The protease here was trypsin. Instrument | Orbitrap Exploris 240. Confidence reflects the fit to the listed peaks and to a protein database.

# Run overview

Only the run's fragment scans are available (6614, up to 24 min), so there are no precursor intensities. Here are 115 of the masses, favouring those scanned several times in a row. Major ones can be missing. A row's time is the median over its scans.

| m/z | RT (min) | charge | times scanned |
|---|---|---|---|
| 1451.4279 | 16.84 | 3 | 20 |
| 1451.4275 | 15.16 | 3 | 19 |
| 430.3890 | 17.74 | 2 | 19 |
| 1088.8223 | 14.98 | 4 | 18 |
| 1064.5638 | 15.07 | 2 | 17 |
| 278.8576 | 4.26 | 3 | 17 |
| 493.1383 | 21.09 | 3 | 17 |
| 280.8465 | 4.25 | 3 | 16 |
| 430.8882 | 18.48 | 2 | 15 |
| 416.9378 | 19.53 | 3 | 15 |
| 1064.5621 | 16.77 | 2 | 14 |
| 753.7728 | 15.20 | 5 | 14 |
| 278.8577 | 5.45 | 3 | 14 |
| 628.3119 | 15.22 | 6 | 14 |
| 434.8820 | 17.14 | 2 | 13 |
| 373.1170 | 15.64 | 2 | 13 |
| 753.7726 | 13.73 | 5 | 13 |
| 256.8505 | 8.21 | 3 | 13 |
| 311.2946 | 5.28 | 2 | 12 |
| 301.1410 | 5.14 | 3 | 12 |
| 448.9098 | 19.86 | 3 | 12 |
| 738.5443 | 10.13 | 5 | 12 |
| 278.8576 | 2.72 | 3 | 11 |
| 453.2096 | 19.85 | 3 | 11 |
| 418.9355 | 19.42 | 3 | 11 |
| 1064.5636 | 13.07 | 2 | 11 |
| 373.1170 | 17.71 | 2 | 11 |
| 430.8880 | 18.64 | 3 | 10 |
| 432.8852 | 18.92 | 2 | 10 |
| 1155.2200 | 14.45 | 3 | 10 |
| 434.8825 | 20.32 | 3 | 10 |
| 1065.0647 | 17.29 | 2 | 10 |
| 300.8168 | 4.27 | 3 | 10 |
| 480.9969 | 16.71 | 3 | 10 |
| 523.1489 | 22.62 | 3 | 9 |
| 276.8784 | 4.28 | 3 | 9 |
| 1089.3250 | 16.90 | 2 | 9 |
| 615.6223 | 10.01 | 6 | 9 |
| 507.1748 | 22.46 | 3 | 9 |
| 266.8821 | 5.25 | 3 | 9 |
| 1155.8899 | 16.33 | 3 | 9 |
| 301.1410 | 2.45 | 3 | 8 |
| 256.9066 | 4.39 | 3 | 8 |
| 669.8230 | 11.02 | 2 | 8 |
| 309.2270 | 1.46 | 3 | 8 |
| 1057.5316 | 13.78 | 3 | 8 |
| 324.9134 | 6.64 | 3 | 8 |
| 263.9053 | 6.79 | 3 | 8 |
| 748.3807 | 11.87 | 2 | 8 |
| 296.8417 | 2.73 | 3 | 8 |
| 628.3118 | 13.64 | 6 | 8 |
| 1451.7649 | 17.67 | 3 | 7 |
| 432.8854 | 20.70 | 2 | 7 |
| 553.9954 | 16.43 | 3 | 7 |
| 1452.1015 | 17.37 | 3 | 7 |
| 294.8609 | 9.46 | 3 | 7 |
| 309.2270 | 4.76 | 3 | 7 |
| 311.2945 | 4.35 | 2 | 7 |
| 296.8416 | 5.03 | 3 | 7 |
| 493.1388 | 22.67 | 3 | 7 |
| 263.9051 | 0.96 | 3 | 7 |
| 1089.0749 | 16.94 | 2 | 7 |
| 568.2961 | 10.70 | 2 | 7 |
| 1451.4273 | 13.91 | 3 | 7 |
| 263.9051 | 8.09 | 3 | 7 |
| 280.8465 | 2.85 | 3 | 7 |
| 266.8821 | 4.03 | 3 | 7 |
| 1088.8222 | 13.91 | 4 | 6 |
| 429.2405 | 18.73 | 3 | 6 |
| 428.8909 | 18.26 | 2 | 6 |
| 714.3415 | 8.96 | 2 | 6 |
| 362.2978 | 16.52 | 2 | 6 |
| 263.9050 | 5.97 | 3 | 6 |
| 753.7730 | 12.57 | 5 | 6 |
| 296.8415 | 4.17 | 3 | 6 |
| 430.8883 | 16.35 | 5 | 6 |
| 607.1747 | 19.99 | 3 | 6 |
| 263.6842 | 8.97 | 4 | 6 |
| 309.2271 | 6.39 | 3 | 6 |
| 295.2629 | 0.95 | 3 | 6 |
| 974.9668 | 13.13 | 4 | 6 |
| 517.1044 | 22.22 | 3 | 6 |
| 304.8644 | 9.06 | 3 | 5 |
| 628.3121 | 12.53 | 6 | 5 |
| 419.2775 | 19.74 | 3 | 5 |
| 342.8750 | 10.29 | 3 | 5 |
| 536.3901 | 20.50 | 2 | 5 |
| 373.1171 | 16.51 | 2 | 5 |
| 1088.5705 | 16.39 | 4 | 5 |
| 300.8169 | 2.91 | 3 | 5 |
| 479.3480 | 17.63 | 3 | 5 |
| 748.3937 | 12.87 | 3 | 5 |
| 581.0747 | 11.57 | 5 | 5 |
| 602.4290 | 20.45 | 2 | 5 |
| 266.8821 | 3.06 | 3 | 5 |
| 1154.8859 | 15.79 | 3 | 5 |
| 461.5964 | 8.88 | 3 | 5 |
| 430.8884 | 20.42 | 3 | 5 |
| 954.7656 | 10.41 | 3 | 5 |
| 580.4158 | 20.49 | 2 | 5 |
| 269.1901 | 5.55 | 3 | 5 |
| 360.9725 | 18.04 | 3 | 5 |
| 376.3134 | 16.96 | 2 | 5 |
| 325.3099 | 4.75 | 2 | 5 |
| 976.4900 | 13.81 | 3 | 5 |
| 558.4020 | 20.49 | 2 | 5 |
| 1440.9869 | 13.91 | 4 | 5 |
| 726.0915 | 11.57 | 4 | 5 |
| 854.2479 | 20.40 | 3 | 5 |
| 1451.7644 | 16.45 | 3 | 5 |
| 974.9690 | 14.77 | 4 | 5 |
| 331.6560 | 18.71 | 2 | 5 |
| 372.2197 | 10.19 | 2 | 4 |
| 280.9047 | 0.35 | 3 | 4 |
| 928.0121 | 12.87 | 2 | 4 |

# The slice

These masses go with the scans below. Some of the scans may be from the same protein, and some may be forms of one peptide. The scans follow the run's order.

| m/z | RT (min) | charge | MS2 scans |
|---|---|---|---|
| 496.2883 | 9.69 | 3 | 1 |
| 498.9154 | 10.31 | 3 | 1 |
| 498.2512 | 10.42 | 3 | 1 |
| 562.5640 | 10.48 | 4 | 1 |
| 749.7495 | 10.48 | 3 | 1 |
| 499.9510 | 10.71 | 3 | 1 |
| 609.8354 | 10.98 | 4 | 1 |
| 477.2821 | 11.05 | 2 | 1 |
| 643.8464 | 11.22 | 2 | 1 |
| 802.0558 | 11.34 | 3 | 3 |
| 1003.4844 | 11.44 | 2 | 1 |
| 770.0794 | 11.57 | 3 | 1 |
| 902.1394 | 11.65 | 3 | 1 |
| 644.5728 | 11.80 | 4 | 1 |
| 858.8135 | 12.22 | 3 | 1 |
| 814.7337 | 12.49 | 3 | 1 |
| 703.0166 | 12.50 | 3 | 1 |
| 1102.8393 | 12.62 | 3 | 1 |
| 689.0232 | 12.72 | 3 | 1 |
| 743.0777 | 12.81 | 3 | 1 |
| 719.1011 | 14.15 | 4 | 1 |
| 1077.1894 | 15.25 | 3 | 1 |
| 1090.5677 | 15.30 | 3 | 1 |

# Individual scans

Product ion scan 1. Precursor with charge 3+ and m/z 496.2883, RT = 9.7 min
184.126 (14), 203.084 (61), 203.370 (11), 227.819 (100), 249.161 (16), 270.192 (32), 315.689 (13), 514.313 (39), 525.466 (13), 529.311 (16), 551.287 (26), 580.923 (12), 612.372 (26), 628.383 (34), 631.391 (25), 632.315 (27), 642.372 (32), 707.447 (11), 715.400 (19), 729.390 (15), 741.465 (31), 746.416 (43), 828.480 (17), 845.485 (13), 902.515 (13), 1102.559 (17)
First choice: RLPFQVDNTLRK (firm, 99%)
Peak labels: 184.126 b3²⁺, 270.192 b2, 514.313 b4, 631.391 y5, 642.372 b5, 729.390 y6-NH3, 746.416 y6, 845.485 y7

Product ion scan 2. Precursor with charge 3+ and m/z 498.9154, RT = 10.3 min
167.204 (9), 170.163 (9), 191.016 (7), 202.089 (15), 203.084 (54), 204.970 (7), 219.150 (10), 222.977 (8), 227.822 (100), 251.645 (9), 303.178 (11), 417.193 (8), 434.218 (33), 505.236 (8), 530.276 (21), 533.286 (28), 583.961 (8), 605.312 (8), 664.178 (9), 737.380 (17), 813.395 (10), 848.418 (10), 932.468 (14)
First choice: MRELPEGFVMQR as its M+2 isotope (good, 90%)
Peak labels: 303.178 y2, 417.193 b3, 434.218 y3, 530.276 b4, 533.286 y4, 737.380 y6, 813.395 b7, 848.418 y7-H2O

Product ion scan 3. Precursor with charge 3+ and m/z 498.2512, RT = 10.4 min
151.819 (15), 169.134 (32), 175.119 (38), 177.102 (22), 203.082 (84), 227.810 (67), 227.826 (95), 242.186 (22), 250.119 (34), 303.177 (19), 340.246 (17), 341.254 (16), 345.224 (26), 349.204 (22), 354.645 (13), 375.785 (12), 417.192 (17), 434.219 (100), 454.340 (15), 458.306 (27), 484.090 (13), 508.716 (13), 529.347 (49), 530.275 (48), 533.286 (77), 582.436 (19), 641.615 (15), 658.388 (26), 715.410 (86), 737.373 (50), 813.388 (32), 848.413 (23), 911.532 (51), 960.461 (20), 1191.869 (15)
First choice: MRELPEGFVMQR (firm, 99%)
Peak labels: 175.119 y1, 303.177 y2, 417.192 b3, 434.219 y3, 530.275 b4, 533.286 y4, 737.373 y6, 813.388 b7, 848.413 y7-H2O, 960.461 b8

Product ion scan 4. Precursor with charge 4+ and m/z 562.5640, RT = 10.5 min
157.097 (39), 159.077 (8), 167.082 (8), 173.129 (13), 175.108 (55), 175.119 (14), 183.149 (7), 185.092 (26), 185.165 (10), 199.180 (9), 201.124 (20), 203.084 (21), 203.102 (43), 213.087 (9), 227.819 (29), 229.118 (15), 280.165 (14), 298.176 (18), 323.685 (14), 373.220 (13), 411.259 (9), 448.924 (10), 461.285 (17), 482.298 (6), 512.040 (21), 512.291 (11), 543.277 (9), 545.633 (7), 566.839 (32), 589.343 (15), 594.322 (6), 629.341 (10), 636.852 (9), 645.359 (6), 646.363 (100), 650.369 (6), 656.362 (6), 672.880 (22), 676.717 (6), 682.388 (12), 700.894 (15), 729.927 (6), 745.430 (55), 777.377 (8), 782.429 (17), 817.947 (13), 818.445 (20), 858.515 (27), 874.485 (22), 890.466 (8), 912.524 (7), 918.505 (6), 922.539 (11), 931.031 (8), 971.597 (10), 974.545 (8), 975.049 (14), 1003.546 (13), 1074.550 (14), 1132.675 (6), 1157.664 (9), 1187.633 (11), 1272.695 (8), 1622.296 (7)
First choice: TTPSIIAYKDGEILVGQSAKR (firm, 99%)
Peak labels: 157.097 int VG, 159.077 int SA, 173.129 int SI-CO, 175.108 a2, 175.119 y1, 185.092 b2-H2O, 201.124 int SI, 203.102 b2, 280.165 int PSI-H2O, 298.176 int PSI, 323.685 y6²⁺, 373.220 y7²⁺, 411.259 int PSII, 461.285 y4, 482.298 int PSIIA, 512.040 y19⁴⁺, 512.291 y19⁴⁺ M+1, 545.633 y15³⁺, 589.343 y5, 629.341 y6-NH3, 636.852 y12²⁺, 645.359 int PSIIAY, 646.363 y6, 682.388 y19³⁺, 700.894 y13²⁺, 745.430 y7, 782.429 y14²⁺, 817.947 y15²⁺, 818.445 y15²⁺ M+1, 858.515 y8, 874.485 y16²⁺, 931.031 y17²⁺, 971.597 y9, 974.545 y18²⁺, 975.049 y18²⁺ M+1, 1157.664 y11, 1272.695 y12

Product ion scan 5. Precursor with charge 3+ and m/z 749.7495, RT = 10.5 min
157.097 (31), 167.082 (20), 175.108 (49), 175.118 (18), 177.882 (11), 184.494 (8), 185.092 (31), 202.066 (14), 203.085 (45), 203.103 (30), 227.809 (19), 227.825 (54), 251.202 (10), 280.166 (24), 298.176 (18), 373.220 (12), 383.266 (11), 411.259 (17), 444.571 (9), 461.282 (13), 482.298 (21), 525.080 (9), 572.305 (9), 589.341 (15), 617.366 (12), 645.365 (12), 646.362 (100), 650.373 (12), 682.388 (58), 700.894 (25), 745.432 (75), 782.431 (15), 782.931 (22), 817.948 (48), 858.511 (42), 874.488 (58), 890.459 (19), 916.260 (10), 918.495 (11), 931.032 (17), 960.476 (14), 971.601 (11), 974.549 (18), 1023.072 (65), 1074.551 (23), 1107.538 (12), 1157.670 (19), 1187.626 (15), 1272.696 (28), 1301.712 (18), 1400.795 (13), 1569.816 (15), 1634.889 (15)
Same neutral mass as scan 4, in a different charge state and at about the same time. Shared peaks include scan 4's y12, y13²⁺, y14²⁺, y15²⁺, y16²⁺, y17²⁺, y18²⁺ and y19³⁺.
First choice: TTPSIIAYKDGEILVGQSAKR (firm, 99%)
Peak labels: 157.097 int VG, 175.108 a2, 175.118 y1, 185.092 b2-H2O, 203.103 b2, 280.166 int PSI-H2O, 298.176 int PSI, 373.220 y7²⁺, 383.266 int ILVG, 411.259 int PSII, 461.282 y4, 482.298 int PSIIA, 589.341 y5, 645.365 int PSIIAY, 646.362 y6, 682.388 y19³⁺, 700.894 y13²⁺, 745.432 y7, 782.431 y14²⁺, 782.931 y14²⁺ M+1, 817.948 y15²⁺, 858.511 y8, 874.488 y16²⁺, 931.032 y17²⁺, 971.601 y9, 974.549 y18²⁺, 1023.072 y19²⁺, 1157.670 y11, 1272.696 y12, 1400.795 y13, 1634.889 y15

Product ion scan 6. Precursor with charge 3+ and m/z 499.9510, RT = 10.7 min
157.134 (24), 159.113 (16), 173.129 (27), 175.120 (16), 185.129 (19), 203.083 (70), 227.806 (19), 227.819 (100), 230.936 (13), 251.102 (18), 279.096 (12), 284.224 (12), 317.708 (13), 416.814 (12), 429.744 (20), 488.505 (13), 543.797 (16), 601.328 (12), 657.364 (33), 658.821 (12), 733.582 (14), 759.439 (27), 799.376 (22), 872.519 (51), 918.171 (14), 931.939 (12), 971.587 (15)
First choice: ALLNIDSLPRETR (fair, 80%); else none of these (speculative, 20%)
Peak labels: 157.134 a2, 175.120 y1, 185.129 b2, 429.744 y7²⁺, 543.797 y9²⁺, 657.364 y11²⁺

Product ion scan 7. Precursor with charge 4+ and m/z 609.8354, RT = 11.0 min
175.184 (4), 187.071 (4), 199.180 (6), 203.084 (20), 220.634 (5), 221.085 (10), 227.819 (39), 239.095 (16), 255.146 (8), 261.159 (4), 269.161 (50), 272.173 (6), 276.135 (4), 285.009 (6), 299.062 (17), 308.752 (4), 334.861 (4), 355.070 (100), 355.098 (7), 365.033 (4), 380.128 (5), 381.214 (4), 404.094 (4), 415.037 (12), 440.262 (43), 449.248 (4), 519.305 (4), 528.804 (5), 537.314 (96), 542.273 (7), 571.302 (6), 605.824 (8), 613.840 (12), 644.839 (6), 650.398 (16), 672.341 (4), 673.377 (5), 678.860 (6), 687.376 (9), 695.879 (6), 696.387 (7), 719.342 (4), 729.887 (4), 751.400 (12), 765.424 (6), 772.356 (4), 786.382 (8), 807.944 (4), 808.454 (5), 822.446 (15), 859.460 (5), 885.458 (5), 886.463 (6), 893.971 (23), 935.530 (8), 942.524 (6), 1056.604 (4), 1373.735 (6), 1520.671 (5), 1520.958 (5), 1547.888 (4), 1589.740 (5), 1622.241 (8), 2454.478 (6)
First choice: KMAQQNKLLGNFQLGDIPPAPR (good, 90%)
Peak labels: 203.084 int MA, 220.634 y4²⁺, 255.146 y2-NH3, 269.161 y5²⁺, 272.173 y2, 276.135 int FQ, 440.262 y4, 519.305 b9-H2O²⁺, 537.314 y5, 613.840 b11²⁺, 650.398 y6, 678.860 b12-NH3²⁺, 687.376 b12²⁺, 751.400 b13²⁺, 765.424 y7, 807.944 b14²⁺, 822.446 y8, 885.458 b16-NH3²⁺, 893.971 b16²⁺, 935.530 y9, 942.524 b8, 1373.735 b12

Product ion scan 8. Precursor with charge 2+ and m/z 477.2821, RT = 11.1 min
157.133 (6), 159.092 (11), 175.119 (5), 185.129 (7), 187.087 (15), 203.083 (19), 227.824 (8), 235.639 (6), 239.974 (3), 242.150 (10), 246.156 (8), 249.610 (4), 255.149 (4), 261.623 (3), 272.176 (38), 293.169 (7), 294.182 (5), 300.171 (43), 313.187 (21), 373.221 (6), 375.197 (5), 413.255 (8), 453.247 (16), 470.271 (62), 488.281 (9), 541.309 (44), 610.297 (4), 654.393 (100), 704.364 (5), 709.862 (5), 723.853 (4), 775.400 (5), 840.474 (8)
First choice: LWLAPPTR (good, 95%)
Peak labels: 157.133 int LA-CO, 159.092 immonium W, 175.119 y1, 185.129 int LA, 235.639 y4²⁺, 272.176 a2, 300.171 b2, 373.221 y3, 413.255 b3, 453.247 y4-NH3, 470.271 y4, 541.309 y5, 654.393 y6, 840.474 y7

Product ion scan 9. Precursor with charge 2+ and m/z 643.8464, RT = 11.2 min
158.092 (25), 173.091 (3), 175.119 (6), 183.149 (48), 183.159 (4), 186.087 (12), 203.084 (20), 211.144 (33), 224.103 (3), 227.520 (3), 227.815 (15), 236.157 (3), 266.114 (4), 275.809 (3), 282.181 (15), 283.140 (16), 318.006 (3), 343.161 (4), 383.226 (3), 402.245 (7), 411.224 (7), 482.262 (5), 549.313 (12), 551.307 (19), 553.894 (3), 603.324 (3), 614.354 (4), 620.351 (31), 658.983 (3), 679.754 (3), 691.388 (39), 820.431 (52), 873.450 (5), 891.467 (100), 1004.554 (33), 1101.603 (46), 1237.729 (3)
First choice: NAPLAEAAFLNR (firm, 99%)
Peak labels: 158.092 a2, 175.119 y1, 183.149 int PL-CO, 186.087 b2, 211.144 int PL, 266.114 b3-NH3, 282.181 int APL, 283.140 b3, 343.161 int AEAA, 402.245 y3, 411.224 int PLAE, 482.262 int PLAEA, 549.313 y4, 551.307 y10²⁺, 603.324 y5-NH3, 620.351 y5, 691.388 y6, 820.431 y7, 873.450 y8-H2O, 891.467 y8, 1004.554 y9, 1101.603 y10

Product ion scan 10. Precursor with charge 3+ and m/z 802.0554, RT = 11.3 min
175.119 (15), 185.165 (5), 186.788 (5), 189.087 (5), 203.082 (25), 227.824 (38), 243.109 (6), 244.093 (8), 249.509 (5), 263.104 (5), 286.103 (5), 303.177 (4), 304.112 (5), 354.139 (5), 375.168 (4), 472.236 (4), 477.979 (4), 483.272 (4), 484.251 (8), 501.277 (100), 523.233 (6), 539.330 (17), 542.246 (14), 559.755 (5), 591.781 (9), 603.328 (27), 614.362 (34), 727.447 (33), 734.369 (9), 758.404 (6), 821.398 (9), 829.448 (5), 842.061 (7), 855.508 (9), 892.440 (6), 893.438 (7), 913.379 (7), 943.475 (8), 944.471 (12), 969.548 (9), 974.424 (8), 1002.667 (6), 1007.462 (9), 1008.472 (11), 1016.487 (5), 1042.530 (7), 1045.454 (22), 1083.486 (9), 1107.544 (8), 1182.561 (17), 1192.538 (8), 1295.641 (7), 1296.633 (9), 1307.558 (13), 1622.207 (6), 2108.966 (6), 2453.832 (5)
First choice: GITNFHSPNDVIVDASMPAM[Oxidation]IR as its M+3 isotope (good, 85%); else none of these (speculative, 15%)
Peak labels: 175.119 y1, 539.330 y5-CH4SO, 542.246 b10²⁺, 591.781 b11²⁺, 603.328 y5, 734.369 y6, 821.398 y7, 892.440 y8, 893.438 y8 M+1, 1007.462 y9, 1008.472 y9 M+1, 1042.530 y10-CH4SO, 1083.486 b10, 1182.561 b11, 1295.641 b12, 1296.633 b12 M+1

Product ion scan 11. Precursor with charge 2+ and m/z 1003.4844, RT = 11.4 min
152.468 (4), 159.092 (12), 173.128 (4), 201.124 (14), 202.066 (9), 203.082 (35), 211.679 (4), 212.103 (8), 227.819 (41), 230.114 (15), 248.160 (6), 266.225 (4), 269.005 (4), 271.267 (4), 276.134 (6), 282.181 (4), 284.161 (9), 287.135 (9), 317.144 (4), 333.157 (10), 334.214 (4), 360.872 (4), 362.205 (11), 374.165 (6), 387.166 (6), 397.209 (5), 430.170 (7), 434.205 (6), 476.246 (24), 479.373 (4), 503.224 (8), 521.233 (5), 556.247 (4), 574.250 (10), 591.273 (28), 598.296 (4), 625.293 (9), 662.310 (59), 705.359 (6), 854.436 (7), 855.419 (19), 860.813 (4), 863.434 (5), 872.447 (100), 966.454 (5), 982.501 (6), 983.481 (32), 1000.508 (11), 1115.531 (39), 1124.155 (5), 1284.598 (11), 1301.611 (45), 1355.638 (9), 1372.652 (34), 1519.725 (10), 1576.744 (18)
First choice: LSTQGFAWDQPIADNNTK (fair, 75%); else none of these (speculative, 25%)
Peak labels: 159.092 immonium W, 173.128 a2, 201.124 b2, 212.103 int TQ-H2O, 230.114 int TQ, 248.160 y2, 276.134 int GFA, 282.181 int PIA, 284.161 b3-H2O, 287.135 int TQG, 317.144 int STQ, 333.157 int QGF, 362.205 y3, 374.165 int STQG, 397.209 int PIAD, 430.170 int WDQ, 434.205 int TQGF, 476.246 y4, 574.250 y5-NH3, 591.273 y5, 625.293 int PIADNN, 662.310 y6, 705.359 b7, 854.436 y8-H2O, 855.419 y8-NH3, 872.447 y8, 982.501 y9-H2O, 983.481 y9-NH3, 1000.508 y9, 1115.531 y10, 1284.598 y11-NH3, 1301.611 y11, 1372.652 y12, 1519.725 y13, 1576.744 y14

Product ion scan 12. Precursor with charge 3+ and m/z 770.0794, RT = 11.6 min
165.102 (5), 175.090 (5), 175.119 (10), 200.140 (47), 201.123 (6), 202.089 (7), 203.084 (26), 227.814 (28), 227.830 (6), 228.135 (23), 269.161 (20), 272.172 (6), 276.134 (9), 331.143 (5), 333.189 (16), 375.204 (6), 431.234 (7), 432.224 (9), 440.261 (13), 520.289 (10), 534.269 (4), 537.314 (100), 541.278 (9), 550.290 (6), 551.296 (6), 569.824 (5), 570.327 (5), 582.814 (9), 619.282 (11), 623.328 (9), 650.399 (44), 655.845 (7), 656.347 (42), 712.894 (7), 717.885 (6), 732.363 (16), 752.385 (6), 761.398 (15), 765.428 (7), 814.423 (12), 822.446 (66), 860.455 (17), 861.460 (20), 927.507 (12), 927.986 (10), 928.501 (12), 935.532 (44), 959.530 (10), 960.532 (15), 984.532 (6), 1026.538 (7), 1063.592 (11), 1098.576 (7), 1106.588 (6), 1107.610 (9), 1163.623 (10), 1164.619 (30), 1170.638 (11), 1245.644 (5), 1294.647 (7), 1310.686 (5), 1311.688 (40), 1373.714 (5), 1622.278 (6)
Relative to scan 7, the neutral mass is about 128.10 Da lighter. Recurring here: that scan's y2, y4, y5, y5²⁺, y6, y7, y8 and y9. Shifted by that mass, divided by the ion's charge: scan 7's b8 to 814.423 (b7 here), b12 to 1245.644 (b11 here), b12²⁺ to 623.328 (b11²⁺ here).
First choice: MAQQNKLLGNFQLGDIPPAPR (firm, 99%)
Peak labels: 175.090 a2, 175.119 y1, 203.084 b2, 269.161 y5²⁺, 272.172 y2, 276.134 int FQ, 331.143 b3, 432.224 int LGNF, 440.261 y4, 520.289 y5-NH3, 537.314 y5, 541.278 b10-NH3²⁺, 623.328 b11²⁺, 650.399 y6, 765.428 y7, 814.423 b7, 822.446 y8, 927.507 b8, 935.532 y9, 984.532 b9, 1063.592 y10, 1098.576 b10, 1245.644 b11

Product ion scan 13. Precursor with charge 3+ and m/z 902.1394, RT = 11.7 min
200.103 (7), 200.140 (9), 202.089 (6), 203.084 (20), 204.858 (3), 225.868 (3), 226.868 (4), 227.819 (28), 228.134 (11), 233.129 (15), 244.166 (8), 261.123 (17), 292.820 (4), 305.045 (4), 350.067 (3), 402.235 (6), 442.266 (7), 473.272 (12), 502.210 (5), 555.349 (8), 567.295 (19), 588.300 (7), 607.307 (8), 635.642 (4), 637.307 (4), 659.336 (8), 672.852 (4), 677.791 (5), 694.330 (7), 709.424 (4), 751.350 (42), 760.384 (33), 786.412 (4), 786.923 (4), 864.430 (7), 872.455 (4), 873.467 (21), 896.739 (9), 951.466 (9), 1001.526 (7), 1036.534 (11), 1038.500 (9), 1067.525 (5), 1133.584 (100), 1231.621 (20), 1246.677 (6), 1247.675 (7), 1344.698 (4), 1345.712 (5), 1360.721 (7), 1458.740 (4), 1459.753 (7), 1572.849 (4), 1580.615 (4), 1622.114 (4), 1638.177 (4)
First choice: AKIELSSSNATEINLPYITADATGPK (firm, 99%)
Peak labels: 200.140 b2, 228.134 y5-H2O²⁺, 233.129 int PY-CO, 244.166 y2, 261.123 int PY, 402.235 y4, 442.266 b4, 473.272 y5, 555.349 b5, 567.295 y11²⁺, 588.300 y6, 607.307 b12-H2O²⁺, 659.336 y7, 672.852 b13²⁺, 760.384 y8, 786.412 b15²⁺, 873.467 y9, 1001.526 b10, 1036.534 y10, 1133.584 y11, 1231.621 b12, 1246.677 y12, 1247.675 y12 M+1, 1344.698 b13, 1345.712 b13 M+1, 1360.721 y13, 1458.740 b14

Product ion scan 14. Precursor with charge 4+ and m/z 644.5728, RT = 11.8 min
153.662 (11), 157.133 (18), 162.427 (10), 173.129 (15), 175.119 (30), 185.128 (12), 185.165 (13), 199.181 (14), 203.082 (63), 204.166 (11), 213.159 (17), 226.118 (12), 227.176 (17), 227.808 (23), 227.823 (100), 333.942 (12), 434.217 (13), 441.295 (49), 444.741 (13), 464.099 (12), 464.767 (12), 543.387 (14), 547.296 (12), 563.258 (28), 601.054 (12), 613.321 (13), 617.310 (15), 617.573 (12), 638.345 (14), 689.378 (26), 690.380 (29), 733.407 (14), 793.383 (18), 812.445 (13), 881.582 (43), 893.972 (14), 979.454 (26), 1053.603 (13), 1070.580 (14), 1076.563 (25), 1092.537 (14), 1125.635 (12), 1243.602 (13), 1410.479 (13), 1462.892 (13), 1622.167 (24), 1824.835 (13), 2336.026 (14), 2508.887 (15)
First choice: AINKGEVMFIDQHLSETVEQMR (good, 90%)
Peak labels: 157.133 a2, 175.119 y1, 185.128 b2, 434.217 y3, 563.258 y4, 613.321 b6, 793.383 y13²⁺, 979.454 y8, 1092.537 y9, 1243.602 y21-H2O²⁺

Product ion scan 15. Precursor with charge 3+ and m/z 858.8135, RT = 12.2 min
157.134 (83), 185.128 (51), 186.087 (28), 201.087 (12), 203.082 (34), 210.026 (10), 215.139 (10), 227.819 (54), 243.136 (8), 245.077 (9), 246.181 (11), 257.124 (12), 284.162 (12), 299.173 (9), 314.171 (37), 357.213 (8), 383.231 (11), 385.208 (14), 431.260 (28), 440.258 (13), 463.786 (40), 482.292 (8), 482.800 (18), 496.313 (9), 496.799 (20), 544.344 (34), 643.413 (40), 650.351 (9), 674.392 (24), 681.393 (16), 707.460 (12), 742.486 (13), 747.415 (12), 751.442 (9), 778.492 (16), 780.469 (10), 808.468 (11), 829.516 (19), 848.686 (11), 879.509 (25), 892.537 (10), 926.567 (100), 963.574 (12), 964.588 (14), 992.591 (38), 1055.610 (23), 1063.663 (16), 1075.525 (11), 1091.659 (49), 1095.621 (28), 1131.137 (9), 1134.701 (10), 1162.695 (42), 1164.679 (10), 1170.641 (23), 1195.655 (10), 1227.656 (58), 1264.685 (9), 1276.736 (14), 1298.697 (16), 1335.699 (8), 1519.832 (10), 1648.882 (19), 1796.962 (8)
First choice: AIEAPLRQIVANAGDEPSVVINAVK (firm, 99%)
Peak labels: 157.134 a2, 185.128 b2, 186.087 int AN, 201.087 int EA, 215.139 int IE-CO, 243.136 int IE, 245.077 int DE, 246.181 y2, 257.124 int ANA, 284.162 int PSV, 299.173 int INA, 314.171 b3, 357.213 a4, 383.231 int PSVV, 385.208 b4, 431.260 y4, 440.258 b8²⁺, 463.786 y9²⁺, 496.313 int PSVVI, 496.799 b9²⁺, 544.344 y5, 643.413 y6, 674.392 b13²⁺, 707.460 int PLRQIV, 742.486 y7, 751.442 b7, 829.516 y8, 879.509 b8, 926.567 y9, 992.591 b9, 1055.610 y10, 1063.663 a10, 1091.659 b10, 1095.621 y21²⁺, 1131.137 y22²⁺, 1134.701 a11, 1162.695 b11, 1170.641 y11, 1195.655 y23²⁺, 1227.656 y12, 1276.736 b12, 1298.697 y13, 1519.832 b15, 1648.882 b16

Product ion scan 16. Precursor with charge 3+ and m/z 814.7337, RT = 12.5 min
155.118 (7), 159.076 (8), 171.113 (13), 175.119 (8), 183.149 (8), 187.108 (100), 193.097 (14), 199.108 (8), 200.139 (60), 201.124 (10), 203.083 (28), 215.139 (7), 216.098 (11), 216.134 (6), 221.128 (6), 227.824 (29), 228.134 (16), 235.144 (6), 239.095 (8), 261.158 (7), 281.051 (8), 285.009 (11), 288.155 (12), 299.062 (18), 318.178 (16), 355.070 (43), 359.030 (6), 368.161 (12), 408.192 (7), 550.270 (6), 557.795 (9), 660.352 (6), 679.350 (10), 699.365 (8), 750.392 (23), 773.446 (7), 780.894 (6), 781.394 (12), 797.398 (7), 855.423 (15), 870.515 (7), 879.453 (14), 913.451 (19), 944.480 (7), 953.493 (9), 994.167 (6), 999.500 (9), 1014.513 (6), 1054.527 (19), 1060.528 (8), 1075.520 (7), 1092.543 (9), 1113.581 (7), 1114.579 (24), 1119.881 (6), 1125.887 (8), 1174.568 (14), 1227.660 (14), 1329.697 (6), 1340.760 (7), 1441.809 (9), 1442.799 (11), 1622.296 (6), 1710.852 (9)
First choice: LGYGNDLPFYKNFYAGGFGSVR (good, 90%)
Peak labels: 171.113 b2, 175.119 y1, 679.350 y7, 750.392 y8, 855.423 y15²⁺, 913.451 y9, 1060.528 y10, 1174.568 y11

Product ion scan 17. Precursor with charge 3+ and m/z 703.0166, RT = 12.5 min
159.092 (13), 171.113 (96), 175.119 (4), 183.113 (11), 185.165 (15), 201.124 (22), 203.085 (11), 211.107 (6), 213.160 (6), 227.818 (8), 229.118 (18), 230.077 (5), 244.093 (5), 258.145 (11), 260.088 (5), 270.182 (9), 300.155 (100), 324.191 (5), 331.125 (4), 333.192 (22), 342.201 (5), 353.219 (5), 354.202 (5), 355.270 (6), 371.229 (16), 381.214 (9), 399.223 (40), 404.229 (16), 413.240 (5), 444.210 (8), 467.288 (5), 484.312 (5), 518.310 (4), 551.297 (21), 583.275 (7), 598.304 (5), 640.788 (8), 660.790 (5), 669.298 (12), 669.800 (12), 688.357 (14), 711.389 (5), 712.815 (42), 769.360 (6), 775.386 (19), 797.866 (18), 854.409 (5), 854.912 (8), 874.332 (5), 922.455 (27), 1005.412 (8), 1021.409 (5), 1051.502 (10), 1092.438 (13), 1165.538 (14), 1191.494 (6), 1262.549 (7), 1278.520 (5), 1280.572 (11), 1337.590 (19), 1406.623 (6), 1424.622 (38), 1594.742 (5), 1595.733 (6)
First choice: GIEVIGISGDNEFSHFAWK as its M+1 isotope (good, 90%)
Peak labels: 159.092 immonium W, 171.113 b2, 183.113 int IS-H2O, 185.165 int VI-CO, 201.124 int IS, 211.107 int EV-H2O, 213.160 int VI, 229.118 int EV, 230.077 int DN, 244.093 int NE, 258.145 int GIS, 260.088 int SGD, 270.182 int VIG, 300.155 b3, 324.191 int IEV-H2O, 333.192 y2, 342.201 int IEV, 371.229 a4, 381.214 b4-H2O, 399.223 b4, 404.229 y3, 551.297 y4, 583.275 y9²⁺, 640.788 y10²⁺, 660.790 y11-NH3²⁺, 669.298 y11²⁺, 669.800 y11²⁺ M+1, 688.357 y5, 712.815 y12²⁺, 769.360 y13²⁺, 775.386 y6, 797.866 y14²⁺, 854.409 y15²⁺, 854.912 y15²⁺ M+1, 922.455 y7, 1051.502 y8, 1165.538 y9, 1262.549 y10-H2O, 1280.572 y10, 1337.590 y11, 1406.623 y12-H2O, 1424.622 y12, 1594.742 y14, 1595.733 y14 M+1

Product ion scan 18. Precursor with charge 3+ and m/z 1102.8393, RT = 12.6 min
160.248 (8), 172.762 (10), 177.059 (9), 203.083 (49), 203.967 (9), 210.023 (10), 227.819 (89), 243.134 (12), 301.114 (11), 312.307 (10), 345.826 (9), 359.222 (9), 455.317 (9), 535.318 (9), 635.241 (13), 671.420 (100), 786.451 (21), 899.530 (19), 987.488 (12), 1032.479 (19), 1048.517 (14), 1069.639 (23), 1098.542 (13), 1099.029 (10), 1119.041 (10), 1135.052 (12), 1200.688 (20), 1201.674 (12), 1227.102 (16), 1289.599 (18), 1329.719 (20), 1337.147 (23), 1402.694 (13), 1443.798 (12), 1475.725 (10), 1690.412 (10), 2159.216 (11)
First choice: NGEGNFGYNAATGEYGDM[Oxidation]LEMGILDPAKVTR (tentative, 60%); else none of these (tentative, 40%)
Peak labels: 301.114 b3, 535.318 y10²⁺, 671.420 y6, 786.451 y7, 899.530 y8, 1069.639 y10, 1200.688 y11, 1329.719 y12

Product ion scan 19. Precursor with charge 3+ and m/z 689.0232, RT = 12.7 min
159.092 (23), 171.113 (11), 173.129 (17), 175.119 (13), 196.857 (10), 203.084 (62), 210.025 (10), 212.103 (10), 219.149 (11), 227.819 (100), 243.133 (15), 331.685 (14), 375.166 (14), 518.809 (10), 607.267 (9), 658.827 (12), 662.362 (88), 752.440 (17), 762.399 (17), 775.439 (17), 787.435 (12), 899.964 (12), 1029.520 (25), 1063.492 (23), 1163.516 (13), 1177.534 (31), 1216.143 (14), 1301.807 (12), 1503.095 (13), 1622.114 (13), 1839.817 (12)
First choice: RVFIMDDADNLIPNYLR (good, 90%)
Peak labels: 175.119 y1, 331.685 y5²⁺, 375.166 int PNY, 662.362 y5, 762.399 b6, 1063.492 b9, 1177.534 b10

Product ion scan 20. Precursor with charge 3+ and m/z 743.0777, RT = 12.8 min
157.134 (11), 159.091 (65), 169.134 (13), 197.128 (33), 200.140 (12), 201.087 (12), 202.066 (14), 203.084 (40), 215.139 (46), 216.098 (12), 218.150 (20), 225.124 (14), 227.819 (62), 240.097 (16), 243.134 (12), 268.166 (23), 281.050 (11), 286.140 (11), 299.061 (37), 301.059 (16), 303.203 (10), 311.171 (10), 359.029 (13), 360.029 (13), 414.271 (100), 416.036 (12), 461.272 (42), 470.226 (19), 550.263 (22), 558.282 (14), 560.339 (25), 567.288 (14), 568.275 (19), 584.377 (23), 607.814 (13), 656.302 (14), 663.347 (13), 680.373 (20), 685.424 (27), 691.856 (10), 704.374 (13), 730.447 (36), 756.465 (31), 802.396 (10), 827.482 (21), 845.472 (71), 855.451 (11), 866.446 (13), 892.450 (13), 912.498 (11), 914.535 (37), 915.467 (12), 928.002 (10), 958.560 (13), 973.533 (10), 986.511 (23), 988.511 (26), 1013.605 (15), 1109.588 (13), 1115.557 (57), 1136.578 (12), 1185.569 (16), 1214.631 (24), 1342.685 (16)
First choice: TKVTENEIAEVVSAATGIPVAK (firm, 99%)
Peak labels: 200.140 y2-H2O, 218.150 y2, 268.166 int GIP, 414.271 y4, 558.282 b10²⁺, 584.377 y6, 607.814 b11²⁺, 685.424 y7, 691.856 b13-H2O²⁺, 756.465 y8, 802.396 b7, 914.535 y10, 915.467 b8, 986.511 b9, 1013.605 y11, 1115.557 b10, 1214.631 b11

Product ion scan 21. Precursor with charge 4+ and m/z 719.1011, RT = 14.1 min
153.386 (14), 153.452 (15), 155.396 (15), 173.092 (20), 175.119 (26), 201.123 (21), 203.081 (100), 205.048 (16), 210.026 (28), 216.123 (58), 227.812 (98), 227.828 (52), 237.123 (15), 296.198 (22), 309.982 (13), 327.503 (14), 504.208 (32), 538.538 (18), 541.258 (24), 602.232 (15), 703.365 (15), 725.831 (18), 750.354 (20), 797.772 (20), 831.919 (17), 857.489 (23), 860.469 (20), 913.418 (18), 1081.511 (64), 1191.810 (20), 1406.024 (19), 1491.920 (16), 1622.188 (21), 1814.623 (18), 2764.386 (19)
First choice: TAEDYLGETVTEAVITVPAYFNDAQR (tentative, 60%); else none of these (tentative, 40%)
Peak labels: 173.092 b2, 175.119 y1, 541.258 y9²⁺, 750.354 y6, 913.418 y7, 1081.511 y9

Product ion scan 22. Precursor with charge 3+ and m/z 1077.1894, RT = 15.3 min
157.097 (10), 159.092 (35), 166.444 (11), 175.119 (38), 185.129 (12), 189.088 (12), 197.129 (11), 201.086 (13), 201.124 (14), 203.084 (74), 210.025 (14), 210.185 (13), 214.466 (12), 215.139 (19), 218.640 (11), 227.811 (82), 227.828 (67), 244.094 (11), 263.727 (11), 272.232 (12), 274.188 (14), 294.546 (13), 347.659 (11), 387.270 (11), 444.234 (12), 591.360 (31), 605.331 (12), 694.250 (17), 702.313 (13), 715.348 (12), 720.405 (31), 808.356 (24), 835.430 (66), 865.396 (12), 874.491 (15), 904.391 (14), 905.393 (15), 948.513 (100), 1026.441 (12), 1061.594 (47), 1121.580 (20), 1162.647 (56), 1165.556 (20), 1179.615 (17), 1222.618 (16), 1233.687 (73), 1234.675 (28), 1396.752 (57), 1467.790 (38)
First choice: MQTGEM[Oxidation]PLNWGAAETLAYATLIDEGYLVR (speculative, 25%); else M[Oxidation]QTGEMPLNWGAAETLAYATLIDEGYLVR (speculative, 10%); else none of these (fair, 65%)
Too few site-determining ions to place the modification firmly.
Peak labels (first sequence): 159.092 immonium W, 175.119 y1, 274.188 y2, 387.270 y3, 694.250 b6, 904.391 b8, 905.393 b8 M+1

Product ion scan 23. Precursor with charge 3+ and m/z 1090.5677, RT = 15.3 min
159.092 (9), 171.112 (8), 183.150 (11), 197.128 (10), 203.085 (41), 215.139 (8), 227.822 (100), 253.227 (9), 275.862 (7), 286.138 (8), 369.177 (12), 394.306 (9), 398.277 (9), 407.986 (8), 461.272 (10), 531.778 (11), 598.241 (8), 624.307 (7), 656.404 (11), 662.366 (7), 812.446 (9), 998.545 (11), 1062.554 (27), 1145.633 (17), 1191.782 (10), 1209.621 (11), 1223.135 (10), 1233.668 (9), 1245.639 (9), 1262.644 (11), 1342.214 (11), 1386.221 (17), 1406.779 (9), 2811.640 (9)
First choice: GLDTISVTGNILRDYLTDLFPIM[Oxidation]ELGTSAK (tentative, 60%); else none of these (tentative, 40%)
Peak labels: 171.112 b2, 286.138 b3, 369.177 b4-H2O, 531.778 y10²⁺, 662.366 b13-NH3²⁺, 998.545 y10-CH4SO, 1062.554 y10, 1209.621 y11, 1342.214 y24²⁺

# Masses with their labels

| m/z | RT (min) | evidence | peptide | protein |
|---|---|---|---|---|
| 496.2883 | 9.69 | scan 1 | RLPFQVDNTLRK | - |
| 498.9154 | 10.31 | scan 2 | MRELPEGFVMQR as its M+2 isotope | - |
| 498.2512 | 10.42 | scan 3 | MRELPEGFVMQR | - |
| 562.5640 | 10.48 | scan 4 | TTPSIIAYKDGEILVGQSAKR | - |
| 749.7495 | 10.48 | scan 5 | TTPSIIAYKDGEILVGQSAKR | - |
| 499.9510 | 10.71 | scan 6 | ALLNIDSLPRETR (uncertain) | - |
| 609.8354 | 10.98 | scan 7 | KMAQQNKLLGNFQLGDIPPAPR | - |
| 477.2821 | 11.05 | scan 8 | LWLAPPTR | - |
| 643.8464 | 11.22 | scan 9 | NAPLAEAAFLNR | - |
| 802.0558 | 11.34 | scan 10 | GITNFHSPNDVIVDASMPAM[Oxidation]IR as its M+3 isotope | - |
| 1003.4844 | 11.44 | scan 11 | LSTQGFAWDQPIADNNTK (uncertain) | - |
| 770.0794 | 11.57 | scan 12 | MAQQNKLLGNFQLGDIPPAPR | - |
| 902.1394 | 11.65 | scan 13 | AKIELSSSNATEINLPYITADATGPK | - |
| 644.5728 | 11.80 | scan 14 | AINKGEVMFIDQHLSETVEQMR | - |
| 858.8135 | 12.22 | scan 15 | AIEAPLRQIVANAGDEPSVVINAVK | - |
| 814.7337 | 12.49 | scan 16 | LGYGNDLPFYKNFYAGGFGSVR | - |
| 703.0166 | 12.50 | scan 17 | GIEVIGISGDNEFSHFAWK as its M+1 isotope | 26 kDa antigen (A0A6C7UKL4) |
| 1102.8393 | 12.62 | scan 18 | NGEGNFGYNAATGEYGDM[Oxidation]LEMGILDPAKVTR (uncertain) | - |
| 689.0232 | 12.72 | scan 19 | RVFIMDDADNLIPNYLR | - |
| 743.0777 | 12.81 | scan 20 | TKVTENEIAEVVSAATGIPVAK | - |
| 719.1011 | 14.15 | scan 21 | TAEDYLGETVTEAVITVPAYFNDAQR (uncertain) | - |
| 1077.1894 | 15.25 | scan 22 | MQTGEM[Oxidation]PLNWGAAETLAYATLIDEGYLVR (only a guess) | - |
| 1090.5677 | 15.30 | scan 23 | GLDTISVTGNILRDYLTDLFPIM[Oxidation]ELGTSAK (uncertain) | - |